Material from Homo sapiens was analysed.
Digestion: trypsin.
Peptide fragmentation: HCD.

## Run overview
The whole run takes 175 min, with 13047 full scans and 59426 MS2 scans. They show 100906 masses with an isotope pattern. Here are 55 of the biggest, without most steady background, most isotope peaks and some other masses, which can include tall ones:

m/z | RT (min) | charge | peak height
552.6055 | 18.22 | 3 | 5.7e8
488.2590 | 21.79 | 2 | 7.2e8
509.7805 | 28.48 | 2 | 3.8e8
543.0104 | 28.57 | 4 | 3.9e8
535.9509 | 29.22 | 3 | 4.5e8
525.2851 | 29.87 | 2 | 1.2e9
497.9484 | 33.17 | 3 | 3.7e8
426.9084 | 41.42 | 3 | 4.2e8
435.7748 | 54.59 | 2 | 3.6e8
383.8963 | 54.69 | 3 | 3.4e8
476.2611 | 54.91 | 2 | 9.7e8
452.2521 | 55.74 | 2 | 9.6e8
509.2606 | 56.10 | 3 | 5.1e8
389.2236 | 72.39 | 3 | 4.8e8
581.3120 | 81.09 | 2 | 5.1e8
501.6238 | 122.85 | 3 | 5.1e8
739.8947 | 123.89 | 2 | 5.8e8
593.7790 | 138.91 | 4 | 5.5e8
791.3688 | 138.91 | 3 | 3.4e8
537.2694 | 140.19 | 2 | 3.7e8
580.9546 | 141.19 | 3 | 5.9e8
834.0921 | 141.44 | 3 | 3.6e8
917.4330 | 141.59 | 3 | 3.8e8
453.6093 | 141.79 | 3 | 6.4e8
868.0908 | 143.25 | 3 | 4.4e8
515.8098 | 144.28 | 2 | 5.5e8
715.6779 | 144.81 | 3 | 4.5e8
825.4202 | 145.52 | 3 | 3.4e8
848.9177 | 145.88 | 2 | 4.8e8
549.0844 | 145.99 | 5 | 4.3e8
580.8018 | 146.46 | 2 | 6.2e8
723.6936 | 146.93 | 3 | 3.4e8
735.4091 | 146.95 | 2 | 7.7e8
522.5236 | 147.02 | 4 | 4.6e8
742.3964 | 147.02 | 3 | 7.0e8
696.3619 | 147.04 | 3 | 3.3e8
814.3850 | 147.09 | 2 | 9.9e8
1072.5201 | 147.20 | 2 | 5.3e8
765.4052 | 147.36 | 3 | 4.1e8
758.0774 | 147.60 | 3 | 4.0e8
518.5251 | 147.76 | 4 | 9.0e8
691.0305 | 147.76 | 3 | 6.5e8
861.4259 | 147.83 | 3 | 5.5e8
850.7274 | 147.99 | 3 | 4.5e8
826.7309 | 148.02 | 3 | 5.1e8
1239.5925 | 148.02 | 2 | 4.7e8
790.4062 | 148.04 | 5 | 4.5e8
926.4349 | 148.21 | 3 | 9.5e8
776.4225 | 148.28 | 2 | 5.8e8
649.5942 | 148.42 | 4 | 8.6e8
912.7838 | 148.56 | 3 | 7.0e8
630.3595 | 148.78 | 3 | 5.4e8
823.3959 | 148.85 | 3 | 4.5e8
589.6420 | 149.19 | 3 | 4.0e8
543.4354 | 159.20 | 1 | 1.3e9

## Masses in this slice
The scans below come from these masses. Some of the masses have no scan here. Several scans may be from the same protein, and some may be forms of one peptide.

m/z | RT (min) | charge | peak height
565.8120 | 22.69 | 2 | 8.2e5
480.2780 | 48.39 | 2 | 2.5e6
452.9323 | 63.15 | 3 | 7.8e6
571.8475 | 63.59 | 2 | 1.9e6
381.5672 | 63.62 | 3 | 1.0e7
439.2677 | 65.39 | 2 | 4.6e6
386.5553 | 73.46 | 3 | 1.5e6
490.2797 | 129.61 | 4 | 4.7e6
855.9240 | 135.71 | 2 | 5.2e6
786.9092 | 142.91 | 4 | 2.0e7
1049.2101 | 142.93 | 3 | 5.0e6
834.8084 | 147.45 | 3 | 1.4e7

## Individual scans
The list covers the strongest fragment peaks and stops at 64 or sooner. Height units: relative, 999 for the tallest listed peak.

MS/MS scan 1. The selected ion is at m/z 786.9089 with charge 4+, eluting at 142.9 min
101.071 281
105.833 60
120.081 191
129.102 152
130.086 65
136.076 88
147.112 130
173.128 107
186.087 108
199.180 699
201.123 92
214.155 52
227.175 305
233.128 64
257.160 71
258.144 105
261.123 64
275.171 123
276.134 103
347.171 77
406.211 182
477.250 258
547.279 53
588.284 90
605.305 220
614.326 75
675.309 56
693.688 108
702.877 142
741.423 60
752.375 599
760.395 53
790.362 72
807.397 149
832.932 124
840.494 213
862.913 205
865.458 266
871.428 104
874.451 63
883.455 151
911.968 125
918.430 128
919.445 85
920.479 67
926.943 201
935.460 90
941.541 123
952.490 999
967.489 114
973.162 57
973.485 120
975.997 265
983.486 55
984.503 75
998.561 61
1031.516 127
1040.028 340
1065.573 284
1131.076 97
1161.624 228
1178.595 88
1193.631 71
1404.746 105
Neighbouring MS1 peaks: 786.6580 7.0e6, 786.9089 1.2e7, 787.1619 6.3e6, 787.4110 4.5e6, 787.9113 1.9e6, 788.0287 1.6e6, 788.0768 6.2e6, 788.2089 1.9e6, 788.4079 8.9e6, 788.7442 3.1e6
Likeliest peptide: LLSAERAVTGYKDPYTGQQISLFQAMQK with an M+1 precursor
How sure: secure
From: Plectin (PLEC, Q15149)
Fragment assignments: 952.490 = y8, 199.180 = a2, 752.375 = y6, 1040.028 = b19++, 227.175 = b2, 1065.573 = y9, 101.071 = immonium Q, 865.458 = y7, 975.997 = b18++, 477.250 = y4, 1161.624 = b11, 605.305 = y5, 840.494 = b8, 120.081 = immonium F, 406.211 = y3, 129.102 = y1-H2O, 883.455 = b16++, 702.877 = b13++, 147.112 = y1, 1031.516 = b19-NH3++, 911.968 = b17++, 832.932 = b15++, 275.171 = y2, 941.541 = b9, 967.489 = b18-NH3++, 693.688 = b19+++, 186.087 = internal-GQ, 173.128 = internal-LS-CO, 258.144 = y2-NH3, 1404.746 = b13, 276.134 = internal-FQ, 1131.076 = b21-H2O++, 201.123 = internal-LS, 935.460 = y8-NH3, 588.284 = y5-NH3, 136.076 = immonium Y, 919.445 = y16-NH3++, 347.171 = internal-FQA, 1193.631 = y10, 257.160 = y2-H2O, 130.086 = y1-NH3, 261.123 = internal-PY, 233.128 = internal-PY-CO, 874.451 = b16-H2O++, 998.561 = b10, 741.423 = b7, 973.162 = y26+++, 675.309 = internal-PYTGQQ, 983.486 = y17-NH3++, 760.395 = b21+++

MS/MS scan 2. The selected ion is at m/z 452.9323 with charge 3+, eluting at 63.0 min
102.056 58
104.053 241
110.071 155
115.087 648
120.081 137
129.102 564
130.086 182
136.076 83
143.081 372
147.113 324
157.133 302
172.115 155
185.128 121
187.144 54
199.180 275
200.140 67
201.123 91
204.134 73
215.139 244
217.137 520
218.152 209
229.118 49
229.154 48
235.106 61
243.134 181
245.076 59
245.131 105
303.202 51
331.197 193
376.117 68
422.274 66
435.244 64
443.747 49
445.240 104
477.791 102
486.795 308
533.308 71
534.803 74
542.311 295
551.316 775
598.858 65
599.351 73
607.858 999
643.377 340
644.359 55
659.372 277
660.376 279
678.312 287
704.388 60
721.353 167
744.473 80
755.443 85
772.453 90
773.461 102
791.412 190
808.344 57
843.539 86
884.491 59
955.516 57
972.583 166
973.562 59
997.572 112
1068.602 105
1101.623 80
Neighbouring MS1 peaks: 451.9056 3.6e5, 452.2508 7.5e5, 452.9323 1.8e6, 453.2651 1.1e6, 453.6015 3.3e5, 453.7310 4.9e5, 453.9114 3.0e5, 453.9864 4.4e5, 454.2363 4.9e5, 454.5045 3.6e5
Likeliest peptide: AALEEVERLKAK
How sure: secure
From: Plectin (PLEC, Q15149)
Fragment assignments: 607.858 = y10++, 551.316 = y9++, 115.087 = a2, 129.102 = y1-H2O, 143.081 = b2, 643.377 = y11++, 147.113 = y1, 486.795 = y8++, 157.133 = internal-AL-CO, 542.311 = y9-H2O++, 215.139 = internal-LE-CO, 218.152 = y2, 130.086 = y1-NH3, 243.134 = internal-LE, 972.583 = y8, 185.128 = internal-AL, 477.791 = y8-H2O++, 201.123 = y2-NH3, 843.539 = y7, 1101.623 = y9, 744.473 = y6, 599.351 = y10-NH3++, 200.140 = y2-H2O, 422.274 = y7++, 598.858 = y10-H2O++, 102.056 = immonium E, 229.118 = internal-EV

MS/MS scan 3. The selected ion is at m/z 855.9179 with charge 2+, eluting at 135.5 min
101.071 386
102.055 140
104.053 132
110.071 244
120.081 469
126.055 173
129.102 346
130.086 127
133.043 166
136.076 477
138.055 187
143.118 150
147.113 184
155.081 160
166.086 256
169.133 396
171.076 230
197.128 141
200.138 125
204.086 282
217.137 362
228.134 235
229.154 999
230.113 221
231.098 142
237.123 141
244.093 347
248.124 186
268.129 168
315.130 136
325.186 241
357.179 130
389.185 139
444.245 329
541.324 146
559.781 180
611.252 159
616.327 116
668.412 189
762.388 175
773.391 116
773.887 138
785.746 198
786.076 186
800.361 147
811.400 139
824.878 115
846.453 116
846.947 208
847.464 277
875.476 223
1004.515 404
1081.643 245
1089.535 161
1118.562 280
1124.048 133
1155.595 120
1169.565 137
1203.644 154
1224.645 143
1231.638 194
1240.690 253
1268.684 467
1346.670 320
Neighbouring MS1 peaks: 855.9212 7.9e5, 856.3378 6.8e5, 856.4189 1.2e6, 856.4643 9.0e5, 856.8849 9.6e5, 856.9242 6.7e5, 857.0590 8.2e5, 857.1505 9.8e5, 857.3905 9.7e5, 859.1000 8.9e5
Likeliest peptide: VYRQTNLENLDQAF
How sure: probable
From: Plectin (PLEC, Q15149)
Fragment assignments: 136.076 = immonium Y, 120.081 = immonium F, 1004.515 = b8, 101.071 = immonium Q, 1346.670 = b11, 1118.562 = b9, 166.086 = y1, 875.476 = b7, 1231.638 = b10, 559.781 = b9++, 762.388 = b6, 1203.644 = a10, 237.123 = y2, 102.055 = immonium E, 773.887 = b13++ iso1, 315.130 = internal-DQA, 357.179 = internal-NLE, 616.327 = b10++, 773.391 = b13++

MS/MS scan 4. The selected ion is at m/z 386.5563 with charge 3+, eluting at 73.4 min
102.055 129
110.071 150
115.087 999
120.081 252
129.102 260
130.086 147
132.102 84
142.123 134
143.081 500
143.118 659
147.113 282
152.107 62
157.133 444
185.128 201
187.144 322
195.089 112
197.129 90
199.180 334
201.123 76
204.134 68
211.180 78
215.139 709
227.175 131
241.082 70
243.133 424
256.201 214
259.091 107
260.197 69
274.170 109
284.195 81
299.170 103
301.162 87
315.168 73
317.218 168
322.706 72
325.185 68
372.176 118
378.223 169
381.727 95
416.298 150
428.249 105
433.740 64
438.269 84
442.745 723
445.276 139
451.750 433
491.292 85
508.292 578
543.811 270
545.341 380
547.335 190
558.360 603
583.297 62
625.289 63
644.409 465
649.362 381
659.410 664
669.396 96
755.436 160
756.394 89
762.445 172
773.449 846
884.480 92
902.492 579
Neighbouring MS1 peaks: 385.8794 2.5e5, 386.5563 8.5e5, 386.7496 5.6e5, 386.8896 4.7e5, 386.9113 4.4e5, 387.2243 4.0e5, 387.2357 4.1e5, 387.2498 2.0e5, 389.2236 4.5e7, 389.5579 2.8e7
Relative to scan 2, the neutral mass is about 199.13 Da lighter. The peaks in common include scan 2's b2 and y1. Shifted by that mass, divided by the ion's charge: scan 2's y6 to 545.341 (y4 here), y7 to 644.409 (y5 here), y7++ to 322.706 (y5++ here), y8 to 773.449 (y6 here), y9 to 902.492 (y7 here).
Likeliest peptide: AALEEVERLK
How sure: secure
From: Plectin (PLEC, Q15149)
Fragment assignments: 115.087 = a2, 773.449 = y6, 442.745 = y7-H2O++, 215.139 = internal-LE-CO, 902.492 = y7, 508.292 = y8++, 143.081 = b2, 644.409 = y5, 157.133 = internal-AL-CO, 451.750 = y7++, 243.133 = internal-LE, 545.341 = y4, 147.113 = y1, 543.811 = y9++, 129.102 = y1-H2O, 185.128 = internal-AL, 378.223 = y6-H2O++, 755.436 = y6-H2O, 416.298 = y3, 130.086 = y1-NH3, 102.055 = immonium E, 372.176 = internal-LEE, 259.091 = internal-EE, 884.480 = y7-H2O, 322.706 = y5++, 241.082 = internal-EE-H2O, 260.197 = y2

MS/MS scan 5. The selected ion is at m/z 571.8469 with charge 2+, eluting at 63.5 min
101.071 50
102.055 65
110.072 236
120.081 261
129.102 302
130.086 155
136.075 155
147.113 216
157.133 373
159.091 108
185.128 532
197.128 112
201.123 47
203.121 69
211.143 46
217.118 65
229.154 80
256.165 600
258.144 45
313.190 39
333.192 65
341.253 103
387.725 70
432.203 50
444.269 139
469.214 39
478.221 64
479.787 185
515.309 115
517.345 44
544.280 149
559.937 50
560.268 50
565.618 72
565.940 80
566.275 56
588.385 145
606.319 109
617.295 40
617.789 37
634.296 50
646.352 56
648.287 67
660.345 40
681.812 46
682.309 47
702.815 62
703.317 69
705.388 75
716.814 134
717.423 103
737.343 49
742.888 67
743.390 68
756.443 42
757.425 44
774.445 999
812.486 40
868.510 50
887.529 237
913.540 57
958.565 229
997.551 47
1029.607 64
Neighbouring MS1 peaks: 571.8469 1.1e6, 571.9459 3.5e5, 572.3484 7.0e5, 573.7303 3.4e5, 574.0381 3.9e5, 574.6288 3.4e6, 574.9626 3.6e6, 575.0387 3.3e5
Likeliest peptide: LAAIGEATRLK
How sure: secure
From: Plectin (PLEC, Q15149)
Fragment assignments: 774.445 = y7, 256.165 = b3, 185.128 = b2, 157.133 = a2, 129.102 = y1-H2O, 887.529 = y8, 958.565 = y9, 147.113 = y1, 479.787 = y9++, 130.086 = y1-NH3, 588.385 = y5, 444.269 = y8++, 515.309 = y10++, 717.423 = y6, 387.725 = y7++, 102.055 = immonium E, 1029.607 = y10, 757.425 = y7-NH3, 517.345 = y4

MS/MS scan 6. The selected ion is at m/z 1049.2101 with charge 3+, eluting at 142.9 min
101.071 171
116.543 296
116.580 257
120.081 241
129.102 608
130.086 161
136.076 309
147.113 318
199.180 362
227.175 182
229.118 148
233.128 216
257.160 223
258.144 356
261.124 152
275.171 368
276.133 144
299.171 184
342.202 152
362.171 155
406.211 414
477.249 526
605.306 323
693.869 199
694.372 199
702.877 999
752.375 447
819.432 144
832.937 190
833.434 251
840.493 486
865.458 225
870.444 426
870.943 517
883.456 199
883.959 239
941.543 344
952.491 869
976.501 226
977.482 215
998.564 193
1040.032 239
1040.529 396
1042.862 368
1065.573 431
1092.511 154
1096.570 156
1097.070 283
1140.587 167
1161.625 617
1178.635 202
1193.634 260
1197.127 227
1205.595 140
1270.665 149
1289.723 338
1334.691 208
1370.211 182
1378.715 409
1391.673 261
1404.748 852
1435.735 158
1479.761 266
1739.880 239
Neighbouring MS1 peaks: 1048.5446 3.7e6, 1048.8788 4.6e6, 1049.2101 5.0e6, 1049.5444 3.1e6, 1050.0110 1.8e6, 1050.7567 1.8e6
Likeliest peptide: LLSAERAVTGYKDPYTGQQISLFQAMQK with an M+2 precursor
How sure: secure
From: Plectin (PLEC, Q15149)
Fragment assignments: 702.877 = b13++, 952.491 = y8, 1404.748 = b13, 1161.625 = b11, 129.102 = y1-H2O, 477.249 = y4, 870.943 = y15++ iso1, 840.493 = b8, 752.375 = y6, 1065.573 = y9, 870.444 = y15++, 406.211 = y3, 1378.715 = y12, 1040.529 = b19++ iso1, 275.171 = y2, 1042.862 = parent-NH3+++, 199.180 = a2, 258.144 = y2-NH3, 941.543 = b9, 1289.723 = b12, 605.306 = y5, 147.113 = y1, 136.076 = immonium Y, 1097.070 = b20++ iso1, 1479.761 = y13, 1193.634 = y10, 833.434 = b15++ iso1, 120.081 = immonium F, 883.959 = b16++ iso1, 1739.880 = y15, 1040.032 = b19++, 865.458 = y7, 257.160 = y2-H2O, 233.128 = internal-PY-CO, 694.372 = b13-H2O++ iso1, 693.869 = b13-H2O++, 883.456 = b16++, 998.564 = b10, 832.937 = b15++, 227.175 = b2, 101.071 = immonium Q, 130.086 = y1-NH3, 1096.570 = b20++, 362.171 = internal-PYT, 261.124 = internal-PY, 276.133 = internal-FQ

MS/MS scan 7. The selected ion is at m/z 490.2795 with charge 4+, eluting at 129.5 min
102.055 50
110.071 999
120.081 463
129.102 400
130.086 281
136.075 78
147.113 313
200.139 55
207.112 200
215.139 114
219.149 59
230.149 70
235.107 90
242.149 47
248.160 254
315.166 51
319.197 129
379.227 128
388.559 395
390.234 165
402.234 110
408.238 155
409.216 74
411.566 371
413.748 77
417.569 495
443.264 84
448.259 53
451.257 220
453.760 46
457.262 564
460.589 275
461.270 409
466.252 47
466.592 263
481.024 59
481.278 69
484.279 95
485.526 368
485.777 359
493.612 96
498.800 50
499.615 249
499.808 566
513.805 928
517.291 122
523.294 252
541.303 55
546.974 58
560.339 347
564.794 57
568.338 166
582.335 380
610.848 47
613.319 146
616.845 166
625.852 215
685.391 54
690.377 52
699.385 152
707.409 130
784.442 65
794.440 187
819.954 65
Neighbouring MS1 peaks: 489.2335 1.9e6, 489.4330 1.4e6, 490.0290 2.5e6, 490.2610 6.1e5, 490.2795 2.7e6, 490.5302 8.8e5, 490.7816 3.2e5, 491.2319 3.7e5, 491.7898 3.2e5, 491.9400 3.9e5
Likeliest peptide: ARLRSLESLHSFVAAATK with an M+1 precursor
How sure: secure
From: Plectin (PLEC, Q15149)
Fragment assignments: 110.071 = immonium H, 513.805 = b9++, 457.262 = b8++, 417.569 = b11+++, 120.081 = immonium F, 461.270 = y5, 129.102 = y1-H2O, 388.559 = b10+++, 582.335 = b10++, 485.526 = parent-H2O++++, 485.777 = parent-NH3++++, 560.339 = y6, 147.113 = y1, 130.086 = y1-NH3, 466.592 = b12+++, 248.160 = y2, 523.294 = b14+++, 499.615 = b13+++, 625.852 = b11++, 207.112 = internal-SF-CO, 794.440 = y8, 616.845 = b11-H2O++, 390.234 = y4, 699.385 = b12++, 707.409 = y7, 319.197 = y3, 235.107 = internal-SF, 443.264 = y5-H2O, 413.748 = b7++, 230.149 = y2-H2O, 819.954 = b15++, 784.442 = b14++, 546.974 = b15+++, 448.259 = b8-H2O++, 690.377 = y7-NH3, 315.166 = internal-AAAT, 102.055 = immonium E, 242.149 = internal-VAA, 466.252 = y9++

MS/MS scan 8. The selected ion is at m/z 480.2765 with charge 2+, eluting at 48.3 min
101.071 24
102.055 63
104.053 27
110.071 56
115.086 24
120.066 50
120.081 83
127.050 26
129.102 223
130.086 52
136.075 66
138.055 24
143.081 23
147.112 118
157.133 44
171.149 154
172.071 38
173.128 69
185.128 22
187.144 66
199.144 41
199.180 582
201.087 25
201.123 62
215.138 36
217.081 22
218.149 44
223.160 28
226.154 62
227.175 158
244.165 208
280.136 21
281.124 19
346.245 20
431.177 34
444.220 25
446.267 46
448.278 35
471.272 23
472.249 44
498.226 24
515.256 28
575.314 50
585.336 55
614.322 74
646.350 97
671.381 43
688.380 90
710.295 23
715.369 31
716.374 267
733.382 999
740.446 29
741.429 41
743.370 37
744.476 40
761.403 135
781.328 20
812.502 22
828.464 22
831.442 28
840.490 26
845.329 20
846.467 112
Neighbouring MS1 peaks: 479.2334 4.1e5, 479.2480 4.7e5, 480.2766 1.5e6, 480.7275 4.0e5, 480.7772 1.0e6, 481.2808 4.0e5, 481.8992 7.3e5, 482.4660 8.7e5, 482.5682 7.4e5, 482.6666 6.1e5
Likeliest peptide: LLSAERAVT
How sure: secure
From: Plectin (PLEC, Q15149) (or a close relative)
Fragment assignments: 733.382 = y7, 199.180 = a2, 227.175 = b2, 846.467 = y8, 646.350 = y6, 102.055 = y1-H2O, 201.123 = y2-H2O, 575.314 = y5, 120.066 = y1, 446.267 = y4, 741.429 = b7, 715.369 = y7-H2O, 840.490 = b8, 444.220 = internal-SAER, 201.087 = internal-AE, 471.272 = parent-H2O++, 828.464 = y8-H2O, 812.502 = a8

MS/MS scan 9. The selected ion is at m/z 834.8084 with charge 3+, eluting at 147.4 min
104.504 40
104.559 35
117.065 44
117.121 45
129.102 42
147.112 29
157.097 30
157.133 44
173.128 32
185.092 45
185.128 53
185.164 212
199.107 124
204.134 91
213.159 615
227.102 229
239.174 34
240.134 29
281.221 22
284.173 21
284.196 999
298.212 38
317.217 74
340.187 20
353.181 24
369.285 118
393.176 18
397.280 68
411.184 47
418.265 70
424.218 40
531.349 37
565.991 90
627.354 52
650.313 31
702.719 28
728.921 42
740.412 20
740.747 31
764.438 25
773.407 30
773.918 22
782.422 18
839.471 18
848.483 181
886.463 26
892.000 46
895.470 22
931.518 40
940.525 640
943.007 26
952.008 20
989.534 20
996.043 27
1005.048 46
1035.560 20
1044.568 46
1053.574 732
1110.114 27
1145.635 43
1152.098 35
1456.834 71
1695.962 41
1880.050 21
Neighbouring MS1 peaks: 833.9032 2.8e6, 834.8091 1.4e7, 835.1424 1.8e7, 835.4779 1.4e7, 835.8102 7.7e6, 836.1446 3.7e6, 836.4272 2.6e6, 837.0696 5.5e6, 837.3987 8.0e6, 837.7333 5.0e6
Likeliest peptide: VLALPEPSPAAPTLRSELELTLGK
How sure: secure
From: Plectin (PLEC, Q15149)
Fragment assignments: 284.196 = b3, 1053.574 = y20++, 940.525 = y18++, 213.159 = b2, 227.102 = internal-PE, 185.164 = a2, 848.483 = y16++, 199.107 = internal-PT, 369.285 = a4, 204.134 = y2, 317.217 = y3, 1456.834 = y13, 418.265 = y4, 397.280 = b4, 185.128 = internal-LA, 411.184 = internal-PEPS, 1044.568 = y20-H2O++, 1005.048 = y19++, 892.000 = y17++, 185.092 = internal-PS, 157.133 = internal-LA-CO, 129.102 = y1-H2O, 728.921 = y13++, 1695.962 = y16, 424.218 = internal-PSPAA, 931.518 = y18-H2O++, 298.212 = internal-LAL, 531.349 = y5, 740.747 = y21+++ iso1, 157.097 = internal-PS-CO, 240.134 = internal-PAA, 147.112 = y1, 1110.114 = y21++, 996.043 = y19-H2O++, 764.438 = y14++, 353.181 = internal-PSPA, 1880.050 = y18, 340.187 = internal-LPE, 740.412 = y21+++, 839.471 = y16-H2O++

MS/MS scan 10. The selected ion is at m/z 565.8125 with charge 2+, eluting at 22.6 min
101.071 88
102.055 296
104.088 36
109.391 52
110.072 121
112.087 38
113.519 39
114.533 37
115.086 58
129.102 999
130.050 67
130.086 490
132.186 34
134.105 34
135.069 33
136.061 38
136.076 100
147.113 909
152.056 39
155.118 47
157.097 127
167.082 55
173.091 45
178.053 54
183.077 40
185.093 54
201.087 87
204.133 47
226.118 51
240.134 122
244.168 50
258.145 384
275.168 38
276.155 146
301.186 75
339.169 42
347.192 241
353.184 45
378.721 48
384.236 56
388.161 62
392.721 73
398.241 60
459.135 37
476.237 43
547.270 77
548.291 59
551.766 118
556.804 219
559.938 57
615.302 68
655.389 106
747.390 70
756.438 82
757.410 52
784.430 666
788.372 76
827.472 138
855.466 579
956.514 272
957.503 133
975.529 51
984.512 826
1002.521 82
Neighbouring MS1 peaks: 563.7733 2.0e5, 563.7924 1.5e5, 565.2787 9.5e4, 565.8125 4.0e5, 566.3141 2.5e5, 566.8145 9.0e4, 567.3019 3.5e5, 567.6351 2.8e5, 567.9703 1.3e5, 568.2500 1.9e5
Likeliest peptide: GVARLSAEAEK
How sure: secure
From: Plectin (PLEC, Q15149)
Fragment assignments: 129.102 = a2, 147.113 = y1, 984.512 = b10, 784.430 = b8, 855.466 = b9, 130.086 = y1-NH3, 258.145 = y2-H2O, 102.055 = immonium E, 956.514 = y9-H2O, 347.192 = y3, 556.804 = parent-H2O++, 276.155 = y2, 827.472 = a9, 957.503 = y9-NH3, 157.097 = b2, 655.389 = b7, 201.087 = internal-AE, 756.438 = a8, 547.270 = y5, 392.721 = b8++, 747.390 = y7, 384.236 = b4, 173.091 = internal-AE-CO, 476.237 = y4, 183.077 = internal-AE-H2O, 112.087 = immonium R-NH3

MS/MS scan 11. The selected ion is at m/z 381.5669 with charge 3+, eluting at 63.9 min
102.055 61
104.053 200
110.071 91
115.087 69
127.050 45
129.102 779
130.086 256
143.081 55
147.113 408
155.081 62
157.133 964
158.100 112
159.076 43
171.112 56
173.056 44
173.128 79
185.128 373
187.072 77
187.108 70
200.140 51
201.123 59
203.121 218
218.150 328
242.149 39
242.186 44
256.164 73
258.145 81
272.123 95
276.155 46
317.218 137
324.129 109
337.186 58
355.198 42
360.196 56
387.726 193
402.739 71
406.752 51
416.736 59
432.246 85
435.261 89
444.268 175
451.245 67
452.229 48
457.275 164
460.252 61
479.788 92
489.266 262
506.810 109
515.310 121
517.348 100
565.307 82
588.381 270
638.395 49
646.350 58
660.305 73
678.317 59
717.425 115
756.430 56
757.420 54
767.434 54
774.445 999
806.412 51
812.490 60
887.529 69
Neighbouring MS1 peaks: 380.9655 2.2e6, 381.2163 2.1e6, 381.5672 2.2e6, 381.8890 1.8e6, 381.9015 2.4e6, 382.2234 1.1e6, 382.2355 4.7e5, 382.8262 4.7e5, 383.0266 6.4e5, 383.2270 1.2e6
The same neutral mass as scan 5, at another charge and at about the same time. Recurring here: scan 5's y5, y6, y7, y7++, y8, y8++, y9++ and y10++.
Likeliest peptide: LAAIGEATRLK
How sure: secure
From: Plectin (PLEC, Q15149)
Fragment assignments: 774.445 = y7, 157.133 = a2, 129.102 = y1-H2O, 147.113 = y1, 185.128 = b2, 588.381 = y5, 130.086 = y1-NH3, 387.726 = y7++, 444.268 = y8++, 515.310 = y10++, 717.425 = y6, 517.348 = y4, 479.788 = y9++, 435.261 = y8-H2O++, 187.072 = internal-GE, 256.164 = b3, 887.529 = y8, 115.087 = internal-AA-CO, 102.055 = immonium E, 756.430 = y7-H2O, 171.112 = internal-IG, 143.081 = internal-AA, 757.420 = y7-NH3, 200.140 = y3-NH3++, 242.186 = y2-H2O, 159.076 = internal-GE-CO, 242.149 = internal-AIG

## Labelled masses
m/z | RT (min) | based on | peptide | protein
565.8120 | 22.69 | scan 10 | GVARLSAEAEK | PLEC
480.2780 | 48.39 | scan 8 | LLSAERAVT | PLEC (or a close relative)
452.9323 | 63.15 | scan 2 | AALEEVERLKAK | PLEC
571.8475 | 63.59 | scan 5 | LAAIGEATRLK | PLEC
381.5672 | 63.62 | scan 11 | LAAIGEATRLK | PLEC
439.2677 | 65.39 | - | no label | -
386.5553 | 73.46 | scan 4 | AALEEVERLK | PLEC
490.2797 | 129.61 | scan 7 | ARLRSLESLHSFVAAATK with an M+1 precursor | PLEC
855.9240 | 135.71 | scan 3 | VYRQTNLENLDQAF | PLEC
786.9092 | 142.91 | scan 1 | LLSAERAVTGYKDPYTGQQISLFQAMQK with an M+1 precursor | PLEC
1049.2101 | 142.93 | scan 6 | LLSAERAVTGYKDPYTGQQISLFQAMQK with an M+2 precursor | PLEC
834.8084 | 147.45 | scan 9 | VLALPEPSPAAPTLRSELELTLGK | PLEC

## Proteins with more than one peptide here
- Scans 1, 2, 3, 4, 5, 6, 7, 8, 9, 10 and 11: 9 peptides of Plectin (PLEC, Q15149). These scans cover residues 347-360, 747-764, 1176-1210, 1976-1986, 2143-2154 and 2904-2931 of its 4684 residues. 1 of the peptides could also come from a close relative.